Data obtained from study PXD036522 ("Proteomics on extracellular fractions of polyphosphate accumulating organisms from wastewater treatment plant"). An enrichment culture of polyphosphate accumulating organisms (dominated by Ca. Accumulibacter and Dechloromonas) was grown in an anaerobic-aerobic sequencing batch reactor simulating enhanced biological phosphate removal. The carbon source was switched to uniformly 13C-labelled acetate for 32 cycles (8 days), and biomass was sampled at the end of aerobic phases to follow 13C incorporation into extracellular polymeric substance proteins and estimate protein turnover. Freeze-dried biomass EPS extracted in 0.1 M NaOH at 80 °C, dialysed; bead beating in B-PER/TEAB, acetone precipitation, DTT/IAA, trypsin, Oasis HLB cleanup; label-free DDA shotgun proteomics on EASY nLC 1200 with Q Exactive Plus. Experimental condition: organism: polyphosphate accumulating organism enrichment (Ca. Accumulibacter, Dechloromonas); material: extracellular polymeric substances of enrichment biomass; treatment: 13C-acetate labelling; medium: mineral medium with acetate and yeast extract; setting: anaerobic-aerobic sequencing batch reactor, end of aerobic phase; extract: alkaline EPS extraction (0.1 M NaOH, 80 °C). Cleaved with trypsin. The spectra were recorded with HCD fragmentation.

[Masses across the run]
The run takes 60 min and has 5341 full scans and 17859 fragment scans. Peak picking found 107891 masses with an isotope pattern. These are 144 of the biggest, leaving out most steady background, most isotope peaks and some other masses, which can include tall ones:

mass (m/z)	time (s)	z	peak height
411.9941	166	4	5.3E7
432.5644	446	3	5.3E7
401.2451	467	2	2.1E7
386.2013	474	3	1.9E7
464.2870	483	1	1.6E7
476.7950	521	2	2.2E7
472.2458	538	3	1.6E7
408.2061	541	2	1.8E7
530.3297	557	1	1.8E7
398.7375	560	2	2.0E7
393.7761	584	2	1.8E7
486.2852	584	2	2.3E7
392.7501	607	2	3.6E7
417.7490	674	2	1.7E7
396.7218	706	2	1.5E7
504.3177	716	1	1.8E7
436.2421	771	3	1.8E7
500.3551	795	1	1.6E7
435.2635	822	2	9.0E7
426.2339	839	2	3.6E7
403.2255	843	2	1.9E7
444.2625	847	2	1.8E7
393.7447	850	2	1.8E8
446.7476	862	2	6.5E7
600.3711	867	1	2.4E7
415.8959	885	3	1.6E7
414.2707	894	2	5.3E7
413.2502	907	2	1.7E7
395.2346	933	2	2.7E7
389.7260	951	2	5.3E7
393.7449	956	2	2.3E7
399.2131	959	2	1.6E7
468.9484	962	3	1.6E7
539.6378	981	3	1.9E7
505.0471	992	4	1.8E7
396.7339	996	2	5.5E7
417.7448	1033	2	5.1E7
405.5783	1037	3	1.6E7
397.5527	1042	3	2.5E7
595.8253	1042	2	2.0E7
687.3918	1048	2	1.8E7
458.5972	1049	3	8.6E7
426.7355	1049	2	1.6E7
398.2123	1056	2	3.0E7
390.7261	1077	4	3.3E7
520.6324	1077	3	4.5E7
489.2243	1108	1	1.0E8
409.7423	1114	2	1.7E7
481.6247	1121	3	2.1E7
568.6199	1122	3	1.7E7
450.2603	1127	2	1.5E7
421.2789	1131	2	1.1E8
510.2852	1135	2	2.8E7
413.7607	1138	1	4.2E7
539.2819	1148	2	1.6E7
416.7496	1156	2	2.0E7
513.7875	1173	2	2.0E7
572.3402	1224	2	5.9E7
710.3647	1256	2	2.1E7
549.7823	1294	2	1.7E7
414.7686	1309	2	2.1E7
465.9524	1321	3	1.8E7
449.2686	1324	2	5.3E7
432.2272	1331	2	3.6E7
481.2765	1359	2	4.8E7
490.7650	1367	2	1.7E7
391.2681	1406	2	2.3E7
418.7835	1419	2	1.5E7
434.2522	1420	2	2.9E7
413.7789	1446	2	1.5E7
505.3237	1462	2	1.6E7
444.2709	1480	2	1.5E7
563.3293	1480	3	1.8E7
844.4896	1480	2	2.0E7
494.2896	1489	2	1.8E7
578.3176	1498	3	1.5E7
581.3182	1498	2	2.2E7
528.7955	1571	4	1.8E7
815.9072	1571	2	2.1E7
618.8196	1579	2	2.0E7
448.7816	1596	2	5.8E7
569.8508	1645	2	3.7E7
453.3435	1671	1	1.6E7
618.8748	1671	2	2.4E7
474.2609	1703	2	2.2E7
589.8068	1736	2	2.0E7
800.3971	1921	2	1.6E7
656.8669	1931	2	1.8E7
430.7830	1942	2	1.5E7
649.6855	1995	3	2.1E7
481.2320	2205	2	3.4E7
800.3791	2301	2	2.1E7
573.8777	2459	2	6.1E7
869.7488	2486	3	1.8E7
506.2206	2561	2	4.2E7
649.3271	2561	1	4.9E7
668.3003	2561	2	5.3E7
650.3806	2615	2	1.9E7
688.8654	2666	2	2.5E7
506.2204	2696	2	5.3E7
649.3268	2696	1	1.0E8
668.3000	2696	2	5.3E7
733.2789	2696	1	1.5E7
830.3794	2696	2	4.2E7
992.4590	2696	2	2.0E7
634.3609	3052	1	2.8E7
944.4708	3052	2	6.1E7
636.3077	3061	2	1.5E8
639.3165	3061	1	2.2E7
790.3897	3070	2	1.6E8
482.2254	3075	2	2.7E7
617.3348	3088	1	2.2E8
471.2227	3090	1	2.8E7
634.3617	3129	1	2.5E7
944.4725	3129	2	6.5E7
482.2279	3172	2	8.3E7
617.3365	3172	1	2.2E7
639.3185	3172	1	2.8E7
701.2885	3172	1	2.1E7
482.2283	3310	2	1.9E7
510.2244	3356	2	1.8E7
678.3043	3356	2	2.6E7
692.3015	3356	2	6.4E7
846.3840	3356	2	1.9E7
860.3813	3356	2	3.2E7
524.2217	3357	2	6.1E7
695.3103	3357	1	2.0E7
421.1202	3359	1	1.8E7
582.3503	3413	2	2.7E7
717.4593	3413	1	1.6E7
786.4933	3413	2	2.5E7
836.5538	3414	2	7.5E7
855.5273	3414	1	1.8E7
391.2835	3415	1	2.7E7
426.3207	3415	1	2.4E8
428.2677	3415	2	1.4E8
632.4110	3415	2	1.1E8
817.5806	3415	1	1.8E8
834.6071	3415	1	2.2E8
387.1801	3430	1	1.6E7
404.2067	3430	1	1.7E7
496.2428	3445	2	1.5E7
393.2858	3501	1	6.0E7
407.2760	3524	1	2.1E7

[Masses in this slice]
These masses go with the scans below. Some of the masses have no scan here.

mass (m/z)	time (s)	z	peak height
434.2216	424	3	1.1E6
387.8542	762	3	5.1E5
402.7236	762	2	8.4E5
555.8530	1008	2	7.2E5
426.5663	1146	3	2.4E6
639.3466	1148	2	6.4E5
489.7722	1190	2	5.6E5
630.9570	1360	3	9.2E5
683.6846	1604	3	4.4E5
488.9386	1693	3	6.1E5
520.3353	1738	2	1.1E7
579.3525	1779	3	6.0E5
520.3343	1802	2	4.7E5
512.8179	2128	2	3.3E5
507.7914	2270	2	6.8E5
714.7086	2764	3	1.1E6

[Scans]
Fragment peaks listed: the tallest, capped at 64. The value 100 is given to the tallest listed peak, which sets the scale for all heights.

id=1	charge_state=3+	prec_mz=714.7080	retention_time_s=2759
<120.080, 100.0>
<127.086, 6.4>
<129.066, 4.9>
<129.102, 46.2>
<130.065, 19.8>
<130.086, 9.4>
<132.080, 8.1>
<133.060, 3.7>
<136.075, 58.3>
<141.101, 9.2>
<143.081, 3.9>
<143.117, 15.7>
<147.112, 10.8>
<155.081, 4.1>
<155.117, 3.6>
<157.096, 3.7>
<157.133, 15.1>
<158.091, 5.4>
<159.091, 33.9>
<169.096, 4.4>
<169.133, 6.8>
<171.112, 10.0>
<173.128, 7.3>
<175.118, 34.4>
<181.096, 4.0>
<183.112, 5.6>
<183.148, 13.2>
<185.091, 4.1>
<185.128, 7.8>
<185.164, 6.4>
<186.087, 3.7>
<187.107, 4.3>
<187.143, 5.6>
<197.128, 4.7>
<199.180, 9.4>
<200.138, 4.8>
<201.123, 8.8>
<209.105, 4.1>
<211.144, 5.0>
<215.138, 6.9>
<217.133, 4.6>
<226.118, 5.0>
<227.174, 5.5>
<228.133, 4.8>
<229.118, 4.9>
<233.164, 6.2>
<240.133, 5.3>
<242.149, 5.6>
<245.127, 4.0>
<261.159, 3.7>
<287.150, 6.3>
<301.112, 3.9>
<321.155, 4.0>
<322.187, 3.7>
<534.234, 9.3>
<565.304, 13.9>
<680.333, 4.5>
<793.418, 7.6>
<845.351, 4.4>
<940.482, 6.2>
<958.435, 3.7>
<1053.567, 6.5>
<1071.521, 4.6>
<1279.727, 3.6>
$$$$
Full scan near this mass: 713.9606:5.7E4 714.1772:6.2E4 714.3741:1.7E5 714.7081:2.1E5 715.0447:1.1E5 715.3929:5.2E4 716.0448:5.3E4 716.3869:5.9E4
Fragment ions: imm(F) (120.080) | imm(Y) (136.075) | y1-NH3+ (158.091) | y1+ (175.118) | internal-IL-CO (199.180) | internal-NI-CO (200.138) | internal-DI-CO (201.123) | internal-IL (227.174) | internal-NI (228.133) | internal-DI (229.118) | internal-LF-CO (233.164) | internal-LF (261.159) | b2-NH3+ (287.150) | y2-NH3+ (321.155) | b4+ (534.234) | y4+ (565.304) | y5+ (680.333) | y6+ (793.418) | b7-NH3+ (845.351) | y7+ (940.482) | b8-NH3+ (958.435) | y8+ (1053.567) | b9-NH3+ (1071.521) | y10+ (1279.727)
Rank 1: FRDDGRDILLFIDNIYR selected as M+1 (secure)

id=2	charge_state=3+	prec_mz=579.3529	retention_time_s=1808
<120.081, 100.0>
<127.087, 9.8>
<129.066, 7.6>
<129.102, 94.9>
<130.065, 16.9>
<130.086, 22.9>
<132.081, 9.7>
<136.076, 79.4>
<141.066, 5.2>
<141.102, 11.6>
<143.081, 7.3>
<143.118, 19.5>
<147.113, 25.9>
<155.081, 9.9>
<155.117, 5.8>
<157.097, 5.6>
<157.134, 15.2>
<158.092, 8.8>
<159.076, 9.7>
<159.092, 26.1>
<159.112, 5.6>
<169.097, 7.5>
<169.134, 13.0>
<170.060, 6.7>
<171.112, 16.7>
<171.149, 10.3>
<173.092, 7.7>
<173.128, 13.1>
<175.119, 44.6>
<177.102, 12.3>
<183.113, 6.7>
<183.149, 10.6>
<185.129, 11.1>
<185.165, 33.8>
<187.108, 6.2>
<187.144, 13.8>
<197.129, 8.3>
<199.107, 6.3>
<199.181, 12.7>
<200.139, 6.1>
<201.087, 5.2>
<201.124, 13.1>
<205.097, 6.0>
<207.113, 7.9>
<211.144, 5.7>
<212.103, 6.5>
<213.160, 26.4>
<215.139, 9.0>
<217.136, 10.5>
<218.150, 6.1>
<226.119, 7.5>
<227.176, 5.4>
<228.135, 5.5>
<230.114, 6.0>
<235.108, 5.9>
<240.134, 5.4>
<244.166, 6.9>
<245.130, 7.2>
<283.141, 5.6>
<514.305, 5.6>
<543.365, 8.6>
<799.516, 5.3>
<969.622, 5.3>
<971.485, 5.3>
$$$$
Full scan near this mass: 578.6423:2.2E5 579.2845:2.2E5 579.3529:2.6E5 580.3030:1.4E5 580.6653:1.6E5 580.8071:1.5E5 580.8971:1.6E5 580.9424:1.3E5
Fragment ions: y1-NH3+ (158.092) | y1+ (175.119) | a2+ (185.165) | b2+ (213.160) | y5+ (543.365) | y7+ (799.516) | y9+ (969.622)
Rank 1: VLVPTQEAVQKLIAAR (favoured)

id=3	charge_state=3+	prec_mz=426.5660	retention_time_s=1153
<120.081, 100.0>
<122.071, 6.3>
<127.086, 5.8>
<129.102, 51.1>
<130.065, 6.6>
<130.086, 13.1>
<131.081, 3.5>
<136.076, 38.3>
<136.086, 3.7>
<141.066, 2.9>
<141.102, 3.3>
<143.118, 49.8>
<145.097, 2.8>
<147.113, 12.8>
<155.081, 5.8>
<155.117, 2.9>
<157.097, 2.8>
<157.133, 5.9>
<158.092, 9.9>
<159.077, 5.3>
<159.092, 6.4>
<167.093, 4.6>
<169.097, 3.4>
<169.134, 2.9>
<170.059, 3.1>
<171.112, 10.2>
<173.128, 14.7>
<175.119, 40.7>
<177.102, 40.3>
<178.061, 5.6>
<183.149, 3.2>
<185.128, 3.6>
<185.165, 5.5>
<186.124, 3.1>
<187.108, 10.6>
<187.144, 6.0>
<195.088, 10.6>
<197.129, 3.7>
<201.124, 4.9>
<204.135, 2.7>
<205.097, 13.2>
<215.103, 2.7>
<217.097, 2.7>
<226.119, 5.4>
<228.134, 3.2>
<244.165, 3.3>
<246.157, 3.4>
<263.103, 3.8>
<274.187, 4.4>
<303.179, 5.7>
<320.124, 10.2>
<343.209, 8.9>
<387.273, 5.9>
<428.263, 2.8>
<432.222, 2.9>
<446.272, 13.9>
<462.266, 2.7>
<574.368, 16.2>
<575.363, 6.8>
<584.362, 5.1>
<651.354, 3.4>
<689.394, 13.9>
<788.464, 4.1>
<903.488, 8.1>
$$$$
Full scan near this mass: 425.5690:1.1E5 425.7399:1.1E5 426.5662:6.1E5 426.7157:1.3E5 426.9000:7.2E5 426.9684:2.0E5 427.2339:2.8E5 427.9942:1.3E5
Fragment ions: imm(F) (120.081) | internal-VG-CO (129.102) | internal-SA-CO (131.081) | internal-SA-H2O (141.066) | a2+ (143.118) | internal-VG (157.097) | internal-AI-CO (157.133) | y1-NH3+ (158.092) | internal-SA (159.077) | b2+ (171.112) | y1+ (175.119) | internal-GF-CO (177.102) | internal-AI (185.128) | internal-DV-CO (187.108) | internal-GF (205.097) | internal-DV (215.103) | b3+ (228.134) | internal-FD (263.103) | internal-GFD (320.124) | y4-H2O+ (428.263) | y4+ (446.272) | y5+ (574.368) | y6+ (689.394) | y7+ (788.464) | y8+ (903.488)
Rank 1: AVGFDVDKSAIR (secure)

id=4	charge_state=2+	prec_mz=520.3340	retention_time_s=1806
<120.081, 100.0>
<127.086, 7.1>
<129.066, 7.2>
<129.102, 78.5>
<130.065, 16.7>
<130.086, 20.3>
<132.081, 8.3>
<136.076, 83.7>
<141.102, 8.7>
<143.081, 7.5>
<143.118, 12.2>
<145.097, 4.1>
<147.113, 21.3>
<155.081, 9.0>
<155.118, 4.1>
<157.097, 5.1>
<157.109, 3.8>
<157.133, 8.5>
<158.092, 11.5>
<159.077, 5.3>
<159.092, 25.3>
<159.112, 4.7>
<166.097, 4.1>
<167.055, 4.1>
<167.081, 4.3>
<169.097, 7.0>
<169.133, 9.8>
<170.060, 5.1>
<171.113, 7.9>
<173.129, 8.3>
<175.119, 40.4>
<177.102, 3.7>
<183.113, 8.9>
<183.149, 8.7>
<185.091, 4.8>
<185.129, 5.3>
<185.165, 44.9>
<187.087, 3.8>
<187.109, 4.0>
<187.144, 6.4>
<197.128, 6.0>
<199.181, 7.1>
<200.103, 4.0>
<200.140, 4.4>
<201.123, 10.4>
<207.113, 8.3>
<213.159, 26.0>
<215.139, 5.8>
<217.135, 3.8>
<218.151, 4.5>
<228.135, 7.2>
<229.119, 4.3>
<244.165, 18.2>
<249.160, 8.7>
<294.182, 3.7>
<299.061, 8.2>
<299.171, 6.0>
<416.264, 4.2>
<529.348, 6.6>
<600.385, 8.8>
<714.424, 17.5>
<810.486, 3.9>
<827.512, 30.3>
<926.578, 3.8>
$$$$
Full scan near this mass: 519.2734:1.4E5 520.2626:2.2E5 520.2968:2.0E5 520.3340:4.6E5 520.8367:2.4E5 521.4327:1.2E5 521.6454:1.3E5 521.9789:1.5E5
Fragment ions: y1-H2O+ (157.109) | y1-NH3+ (158.092) | y1+ (175.119) | a2+ (185.165) | b2+ (213.159) | internal-LNA (299.171) | y3+ (416.264) | y4+ (529.348) | y5+ (600.385) | y6+ (714.424) | y7-NH3+ (810.486) | y7+ (827.512) | y8+ (926.578)
Rank 1: IVLNALQLR (secure)

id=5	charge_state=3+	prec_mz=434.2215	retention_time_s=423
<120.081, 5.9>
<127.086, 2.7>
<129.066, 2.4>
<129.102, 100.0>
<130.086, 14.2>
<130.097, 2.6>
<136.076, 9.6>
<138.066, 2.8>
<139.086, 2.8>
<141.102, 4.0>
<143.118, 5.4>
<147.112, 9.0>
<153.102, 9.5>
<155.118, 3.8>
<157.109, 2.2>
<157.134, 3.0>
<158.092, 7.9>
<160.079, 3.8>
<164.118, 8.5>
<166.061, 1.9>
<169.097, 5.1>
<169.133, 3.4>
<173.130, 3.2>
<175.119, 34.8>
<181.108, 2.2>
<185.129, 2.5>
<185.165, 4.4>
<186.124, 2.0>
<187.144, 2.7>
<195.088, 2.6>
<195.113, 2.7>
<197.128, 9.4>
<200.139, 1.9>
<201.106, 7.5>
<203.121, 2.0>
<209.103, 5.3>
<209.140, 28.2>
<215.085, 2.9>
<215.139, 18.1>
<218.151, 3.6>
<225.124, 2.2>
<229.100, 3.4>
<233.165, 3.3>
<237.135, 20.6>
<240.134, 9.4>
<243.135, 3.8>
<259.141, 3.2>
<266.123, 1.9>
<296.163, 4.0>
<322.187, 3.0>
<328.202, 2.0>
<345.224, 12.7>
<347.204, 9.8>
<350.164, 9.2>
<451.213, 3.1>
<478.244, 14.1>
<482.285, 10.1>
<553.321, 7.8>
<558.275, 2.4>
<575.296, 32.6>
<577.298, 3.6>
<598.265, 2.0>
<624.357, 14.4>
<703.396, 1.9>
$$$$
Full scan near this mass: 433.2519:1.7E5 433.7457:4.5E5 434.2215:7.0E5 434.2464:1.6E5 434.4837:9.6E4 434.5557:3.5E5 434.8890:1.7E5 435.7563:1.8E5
Fragment ions: y1-H2O+ (157.109) | y1-NH3+ (158.092) | y1+ (175.119) | a2+ (209.140) | b2+ (237.135) | y2-NH3+ (259.141) | y3+ (347.204) | b3-H2O+ (350.164) | b4-H2O+ (451.213) | y4+ (478.244) | y5-NH3+ (558.275) | y5+ (575.296) | b5+ (598.265) | y6+ (703.396)
Rank 1: HVMTEKPMATR (secure)

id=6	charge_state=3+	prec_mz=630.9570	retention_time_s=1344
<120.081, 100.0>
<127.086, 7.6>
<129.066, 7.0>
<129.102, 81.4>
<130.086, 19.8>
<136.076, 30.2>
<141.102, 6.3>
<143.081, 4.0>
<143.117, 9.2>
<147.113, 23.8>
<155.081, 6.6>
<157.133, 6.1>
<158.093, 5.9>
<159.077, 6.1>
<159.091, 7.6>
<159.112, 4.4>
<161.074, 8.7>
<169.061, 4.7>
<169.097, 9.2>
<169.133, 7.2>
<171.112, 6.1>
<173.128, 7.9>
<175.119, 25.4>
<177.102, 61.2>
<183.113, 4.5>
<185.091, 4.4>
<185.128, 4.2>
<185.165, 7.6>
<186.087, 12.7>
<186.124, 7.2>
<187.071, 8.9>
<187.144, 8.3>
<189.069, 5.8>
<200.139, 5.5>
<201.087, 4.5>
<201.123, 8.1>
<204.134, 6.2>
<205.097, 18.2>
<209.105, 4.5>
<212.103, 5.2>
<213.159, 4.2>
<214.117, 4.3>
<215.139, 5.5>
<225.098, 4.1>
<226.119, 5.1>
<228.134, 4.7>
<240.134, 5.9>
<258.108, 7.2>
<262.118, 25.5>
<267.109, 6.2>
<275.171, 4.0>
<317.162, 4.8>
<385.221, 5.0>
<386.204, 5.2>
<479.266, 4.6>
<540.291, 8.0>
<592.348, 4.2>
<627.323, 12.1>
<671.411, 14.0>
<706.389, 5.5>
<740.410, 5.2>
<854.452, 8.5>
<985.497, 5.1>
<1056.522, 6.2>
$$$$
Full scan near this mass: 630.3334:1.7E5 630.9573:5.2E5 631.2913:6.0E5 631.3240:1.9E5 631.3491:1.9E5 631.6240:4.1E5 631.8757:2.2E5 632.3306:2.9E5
Fragment ions: imm(F) (120.081) | internal-AG (129.066) | y1-H2O+ (129.102) | y1-NH3+ (130.086) | y1+ (147.113) | internal-GQ-CO (158.093) | internal-GE-CO (159.077) | internal-GM-CO (161.074) | internal-GE-H2O (169.061) | internal-IS-CO (173.128) | a2+ (177.102) | internal-IS-H2O (183.113) | internal-GQ (186.087) | internal-GE (187.071) | internal-GM (189.069) | internal-NI-CO (200.139) | internal-EA (201.087) | internal-IS (201.123) | b2+ (205.097) | internal-SH (225.098) | internal-NI (228.134) | internal-AGE (258.108) | b3+ (262.118) | y2+ (275.171) | y3-H2O+ (385.221) | y3-NH3+ (386.204) | y4+ (540.291) | y5+ (627.323) | y6+ (740.410) | y7+ (854.452) | y8+ (985.497) | y9+ (1056.522)
Rank 1: GFGMGQAGEAMNISHQQK (secure)

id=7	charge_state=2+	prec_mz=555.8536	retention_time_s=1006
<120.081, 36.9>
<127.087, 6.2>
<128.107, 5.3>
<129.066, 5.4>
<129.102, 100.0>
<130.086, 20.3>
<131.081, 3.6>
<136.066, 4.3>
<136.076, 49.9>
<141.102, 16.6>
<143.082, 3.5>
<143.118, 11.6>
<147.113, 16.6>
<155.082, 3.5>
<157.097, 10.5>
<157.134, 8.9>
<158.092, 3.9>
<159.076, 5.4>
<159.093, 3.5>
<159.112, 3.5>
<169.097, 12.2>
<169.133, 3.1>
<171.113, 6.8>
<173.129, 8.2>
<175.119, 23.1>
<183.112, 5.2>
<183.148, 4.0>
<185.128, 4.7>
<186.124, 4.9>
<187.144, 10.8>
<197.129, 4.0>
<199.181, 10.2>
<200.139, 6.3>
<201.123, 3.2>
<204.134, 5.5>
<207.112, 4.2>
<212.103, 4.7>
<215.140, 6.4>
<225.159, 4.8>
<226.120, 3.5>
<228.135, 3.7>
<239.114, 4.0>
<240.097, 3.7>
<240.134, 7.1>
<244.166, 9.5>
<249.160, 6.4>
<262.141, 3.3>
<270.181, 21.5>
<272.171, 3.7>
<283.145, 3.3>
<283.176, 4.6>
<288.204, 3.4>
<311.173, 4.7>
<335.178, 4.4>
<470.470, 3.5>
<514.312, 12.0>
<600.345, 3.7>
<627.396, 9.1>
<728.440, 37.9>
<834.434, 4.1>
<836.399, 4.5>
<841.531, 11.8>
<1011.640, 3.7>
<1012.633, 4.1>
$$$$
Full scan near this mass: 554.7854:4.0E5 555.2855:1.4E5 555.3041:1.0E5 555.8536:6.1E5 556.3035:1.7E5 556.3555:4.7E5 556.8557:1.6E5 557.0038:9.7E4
Fragment ions: a2+ (129.102) | y1-NH3+ (130.086) | y1+ (147.113) | b2+ (157.097) | y2+ (244.166) | b3+ (270.181) | y4+ (514.312) | y5+ (627.396) | y6+ (728.440) | y7+ (841.531) | y9+ (1011.640)
Rank 1: VGLITLNRPK (secure)

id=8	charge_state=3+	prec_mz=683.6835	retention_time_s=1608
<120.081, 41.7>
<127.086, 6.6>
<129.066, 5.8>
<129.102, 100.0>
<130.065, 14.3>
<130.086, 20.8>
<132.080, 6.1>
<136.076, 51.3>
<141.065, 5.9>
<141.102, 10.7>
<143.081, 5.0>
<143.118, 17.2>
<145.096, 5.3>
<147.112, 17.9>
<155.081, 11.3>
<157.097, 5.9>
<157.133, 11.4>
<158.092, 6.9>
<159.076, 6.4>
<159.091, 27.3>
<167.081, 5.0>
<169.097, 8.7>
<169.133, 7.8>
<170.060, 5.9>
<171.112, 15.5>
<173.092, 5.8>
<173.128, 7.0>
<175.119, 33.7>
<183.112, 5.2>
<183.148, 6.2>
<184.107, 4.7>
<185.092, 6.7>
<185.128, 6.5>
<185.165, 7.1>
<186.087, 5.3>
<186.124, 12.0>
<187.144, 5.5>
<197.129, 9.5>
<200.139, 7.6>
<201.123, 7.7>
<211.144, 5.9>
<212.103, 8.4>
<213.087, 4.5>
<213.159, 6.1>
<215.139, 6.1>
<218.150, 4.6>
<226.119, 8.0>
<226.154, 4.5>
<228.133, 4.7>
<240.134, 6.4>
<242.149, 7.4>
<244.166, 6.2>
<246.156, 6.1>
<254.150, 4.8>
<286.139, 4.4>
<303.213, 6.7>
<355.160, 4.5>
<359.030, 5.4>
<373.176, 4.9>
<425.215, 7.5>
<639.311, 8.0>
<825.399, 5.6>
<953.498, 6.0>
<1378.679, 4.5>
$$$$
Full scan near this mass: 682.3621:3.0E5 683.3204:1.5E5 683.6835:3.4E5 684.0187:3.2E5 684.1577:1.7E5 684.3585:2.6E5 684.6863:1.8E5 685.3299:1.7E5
Fragment ions: imm(Y) (136.076) | a2+ (143.118) | y1-NH3+ (158.092) | imm(W) (159.091) | b2+ (171.112) | y1+ (175.119) | b3-H2O+ (240.134) | internal-DLG (286.139) | b4-H2O+ (355.160) | b4+ (373.176) | y3+ (425.215) | y5+ (639.311) | y6+ (825.399) | y7+ (953.498) | y11+ (1378.679)
Rank 1: LGSDLGKPNVDKWVDYSR (probable)

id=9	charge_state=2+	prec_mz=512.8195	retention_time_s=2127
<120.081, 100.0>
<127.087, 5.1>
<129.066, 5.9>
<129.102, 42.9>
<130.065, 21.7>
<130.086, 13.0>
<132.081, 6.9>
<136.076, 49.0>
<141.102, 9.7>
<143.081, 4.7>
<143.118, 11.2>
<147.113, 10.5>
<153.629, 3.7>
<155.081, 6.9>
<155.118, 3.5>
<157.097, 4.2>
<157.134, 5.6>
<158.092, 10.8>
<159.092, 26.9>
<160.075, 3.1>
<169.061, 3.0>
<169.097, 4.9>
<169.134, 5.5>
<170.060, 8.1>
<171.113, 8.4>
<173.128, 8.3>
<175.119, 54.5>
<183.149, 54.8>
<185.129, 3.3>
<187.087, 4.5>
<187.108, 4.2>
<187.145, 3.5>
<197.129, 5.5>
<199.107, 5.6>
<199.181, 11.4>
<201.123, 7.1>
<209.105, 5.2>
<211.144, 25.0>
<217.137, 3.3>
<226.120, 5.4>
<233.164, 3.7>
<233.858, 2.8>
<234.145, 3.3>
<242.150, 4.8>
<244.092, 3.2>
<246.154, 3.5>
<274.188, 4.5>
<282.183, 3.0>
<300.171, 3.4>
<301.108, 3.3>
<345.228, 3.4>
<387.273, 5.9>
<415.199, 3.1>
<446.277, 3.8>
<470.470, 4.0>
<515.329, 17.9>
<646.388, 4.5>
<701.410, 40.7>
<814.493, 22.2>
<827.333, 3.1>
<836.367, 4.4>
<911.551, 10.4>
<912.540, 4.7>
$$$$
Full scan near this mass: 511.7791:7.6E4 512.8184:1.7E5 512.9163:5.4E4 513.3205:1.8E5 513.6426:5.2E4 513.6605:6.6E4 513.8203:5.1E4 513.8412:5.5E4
Fragment ions: y1-NH3+ (158.092) | imm(W) (159.092) | y1+ (175.119) | a2+ (183.149) | b2+ (211.144) | y2+ (274.188) | y3+ (387.273) | y4+ (515.329) | y5+ (701.410) | y6+ (814.493) | y7+ (911.551)
Rank 1: LPLWQLVR (secure)

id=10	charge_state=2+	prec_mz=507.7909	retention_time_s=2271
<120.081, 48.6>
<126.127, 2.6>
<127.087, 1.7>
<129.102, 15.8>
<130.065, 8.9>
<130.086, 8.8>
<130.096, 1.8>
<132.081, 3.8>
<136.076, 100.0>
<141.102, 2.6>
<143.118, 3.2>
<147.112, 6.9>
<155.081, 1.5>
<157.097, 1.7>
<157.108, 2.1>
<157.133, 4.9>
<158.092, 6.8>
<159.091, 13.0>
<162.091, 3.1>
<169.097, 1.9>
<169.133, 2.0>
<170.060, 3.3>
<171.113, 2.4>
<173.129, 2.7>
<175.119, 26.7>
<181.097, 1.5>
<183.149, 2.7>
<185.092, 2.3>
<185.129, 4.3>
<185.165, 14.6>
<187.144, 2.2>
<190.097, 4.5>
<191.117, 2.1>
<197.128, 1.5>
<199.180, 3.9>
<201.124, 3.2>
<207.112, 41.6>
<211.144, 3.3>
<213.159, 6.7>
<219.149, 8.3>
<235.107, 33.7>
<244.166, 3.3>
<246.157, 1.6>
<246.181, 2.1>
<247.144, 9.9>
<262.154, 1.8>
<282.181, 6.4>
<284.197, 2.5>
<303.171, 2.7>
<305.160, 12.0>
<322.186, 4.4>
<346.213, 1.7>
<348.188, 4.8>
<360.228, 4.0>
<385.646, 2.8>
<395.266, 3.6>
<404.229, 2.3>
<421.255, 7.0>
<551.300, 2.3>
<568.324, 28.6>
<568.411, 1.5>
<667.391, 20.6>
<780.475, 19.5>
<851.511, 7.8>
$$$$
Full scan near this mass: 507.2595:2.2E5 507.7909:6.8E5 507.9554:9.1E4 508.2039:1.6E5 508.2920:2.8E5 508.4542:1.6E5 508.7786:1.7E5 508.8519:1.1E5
Fragment ions: imm(F) (120.081) | imm(Y) (136.076) | y1-H2O+ (157.108) | internal-AL-CO (157.133) | y1-NH3+ (158.092) | y1+ (175.119) | internal-AL (185.129) | internal-LV-CO (185.165) | a2+ (207.112) | internal-LV (213.159) | internal-VF-CO (219.149) | b2+ (235.107) | internal-VF (247.144) | internal-ALV (284.197) | y2-NH3+ (305.160) | y2+ (322.186) | internal-VFV (346.213) | b3+ (348.188) | internal-LVF (360.228) | y3-NH3+ (404.229) | y3+ (421.255) | y4-NH3+ (551.300) | y4+ (568.324) | y5+ (667.391) | y6+ (780.475) | y7+ (851.511)
Rank 1: YALVFVFR (secure)

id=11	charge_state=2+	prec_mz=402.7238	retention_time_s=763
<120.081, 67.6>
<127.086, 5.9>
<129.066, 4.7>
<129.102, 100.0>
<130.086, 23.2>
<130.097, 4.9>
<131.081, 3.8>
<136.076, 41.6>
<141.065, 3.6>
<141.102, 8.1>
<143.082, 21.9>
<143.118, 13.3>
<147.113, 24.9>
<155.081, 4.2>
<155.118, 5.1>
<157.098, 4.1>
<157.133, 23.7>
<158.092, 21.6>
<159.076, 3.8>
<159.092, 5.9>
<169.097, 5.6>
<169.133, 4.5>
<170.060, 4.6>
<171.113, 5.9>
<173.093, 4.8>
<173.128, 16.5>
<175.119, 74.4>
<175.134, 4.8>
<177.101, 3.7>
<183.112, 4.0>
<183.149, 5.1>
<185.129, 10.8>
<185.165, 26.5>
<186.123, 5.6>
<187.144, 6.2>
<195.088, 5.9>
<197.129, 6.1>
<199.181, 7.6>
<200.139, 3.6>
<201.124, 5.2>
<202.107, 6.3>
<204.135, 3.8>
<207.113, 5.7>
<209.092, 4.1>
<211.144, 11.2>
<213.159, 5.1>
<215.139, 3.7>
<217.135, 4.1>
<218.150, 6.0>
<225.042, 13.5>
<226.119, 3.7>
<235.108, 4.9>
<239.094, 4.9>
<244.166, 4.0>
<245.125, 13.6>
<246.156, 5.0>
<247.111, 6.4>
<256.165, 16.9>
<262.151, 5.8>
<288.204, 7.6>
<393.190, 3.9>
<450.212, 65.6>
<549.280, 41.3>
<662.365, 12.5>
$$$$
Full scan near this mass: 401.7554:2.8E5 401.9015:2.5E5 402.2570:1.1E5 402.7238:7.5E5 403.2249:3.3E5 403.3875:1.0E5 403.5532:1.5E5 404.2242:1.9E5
Fragment ions: b2+ (143.082) | y1-NH3+ (158.092) | y1+ (175.119) | y2-NH3+ (245.125) | b3+ (256.165) | y2+ (262.151) | y3+ (393.190) | y4+ (450.212) | y5+ (549.280) | y6+ (662.365)
Rank 1: AALVGMSR (secure)

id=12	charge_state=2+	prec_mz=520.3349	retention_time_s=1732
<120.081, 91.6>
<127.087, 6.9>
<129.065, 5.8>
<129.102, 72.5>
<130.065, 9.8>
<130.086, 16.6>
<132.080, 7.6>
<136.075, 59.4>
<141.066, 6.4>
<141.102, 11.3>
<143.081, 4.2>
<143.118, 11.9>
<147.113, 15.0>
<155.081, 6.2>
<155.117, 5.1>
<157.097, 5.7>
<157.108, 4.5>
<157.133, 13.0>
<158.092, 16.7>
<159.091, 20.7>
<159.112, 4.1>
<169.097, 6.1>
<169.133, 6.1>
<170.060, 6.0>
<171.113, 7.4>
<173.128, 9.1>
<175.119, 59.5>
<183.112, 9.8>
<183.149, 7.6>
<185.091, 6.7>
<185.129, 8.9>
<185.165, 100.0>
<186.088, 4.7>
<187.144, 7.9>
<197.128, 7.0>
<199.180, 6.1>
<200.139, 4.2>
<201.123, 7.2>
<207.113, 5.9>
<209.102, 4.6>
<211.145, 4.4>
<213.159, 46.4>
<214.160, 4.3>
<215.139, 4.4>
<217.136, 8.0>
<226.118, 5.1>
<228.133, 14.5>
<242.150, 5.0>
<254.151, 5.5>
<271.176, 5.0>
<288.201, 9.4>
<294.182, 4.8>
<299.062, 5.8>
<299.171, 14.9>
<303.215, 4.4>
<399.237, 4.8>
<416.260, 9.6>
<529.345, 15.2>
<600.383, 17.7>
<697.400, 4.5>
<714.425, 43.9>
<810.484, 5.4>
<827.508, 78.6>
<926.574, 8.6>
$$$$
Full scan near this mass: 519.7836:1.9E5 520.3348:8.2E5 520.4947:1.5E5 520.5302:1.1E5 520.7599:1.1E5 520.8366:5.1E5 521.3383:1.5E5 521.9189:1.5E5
Same precursor as scan 4. The peaks in common include scan 4's b2+, y1+, y3+, y4+, y5+, y6+, y7+ and y8+.
Fragment ions: y1-H2O+ (157.108) | internal-AL-CO (157.133) | y1-NH3+ (158.092) | y1+ (175.119) | internal-AL (185.129) | a2+ (185.165) | internal-NA (186.088) | internal-LN-CO (200.139) | b2+ (213.159) | internal-LN (228.133) | internal-LQ (242.150) | y2-NH3+ (271.176) | y2+ (288.201) | internal-LNA (299.171) | y3-NH3+ (399.237) | y3+ (416.260) | y4+ (529.345) | y5+ (600.383) | y6-NH3+ (697.400) | y6+ (714.425) | y7-NH3+ (810.484) | y7+ (827.508) | y8+ (926.574)
Rank 1: IVLNALQLR (secure)

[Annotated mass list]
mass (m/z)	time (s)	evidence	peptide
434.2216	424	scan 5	HVMTEKPMATR
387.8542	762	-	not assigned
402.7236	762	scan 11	AALVGMSR
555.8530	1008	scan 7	VGLITLNRPK
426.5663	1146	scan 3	AVGFDVDKSAIR
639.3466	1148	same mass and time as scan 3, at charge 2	AVGFDVDKSAIR
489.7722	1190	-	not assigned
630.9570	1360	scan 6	GFGMGQAGEAMNISHQQK
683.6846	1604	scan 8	LGSDLGKPNVDKWVDYSR
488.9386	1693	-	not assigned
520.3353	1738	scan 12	IVLNALQLR
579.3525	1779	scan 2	VLVPTQEAVQKLIAAR (uncertain)
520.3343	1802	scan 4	IVLNALQLR
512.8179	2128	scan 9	LPLWQLVR
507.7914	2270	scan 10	YALVFVFR
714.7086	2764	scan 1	FRDDGRDILLFIDNIYR selected as M+1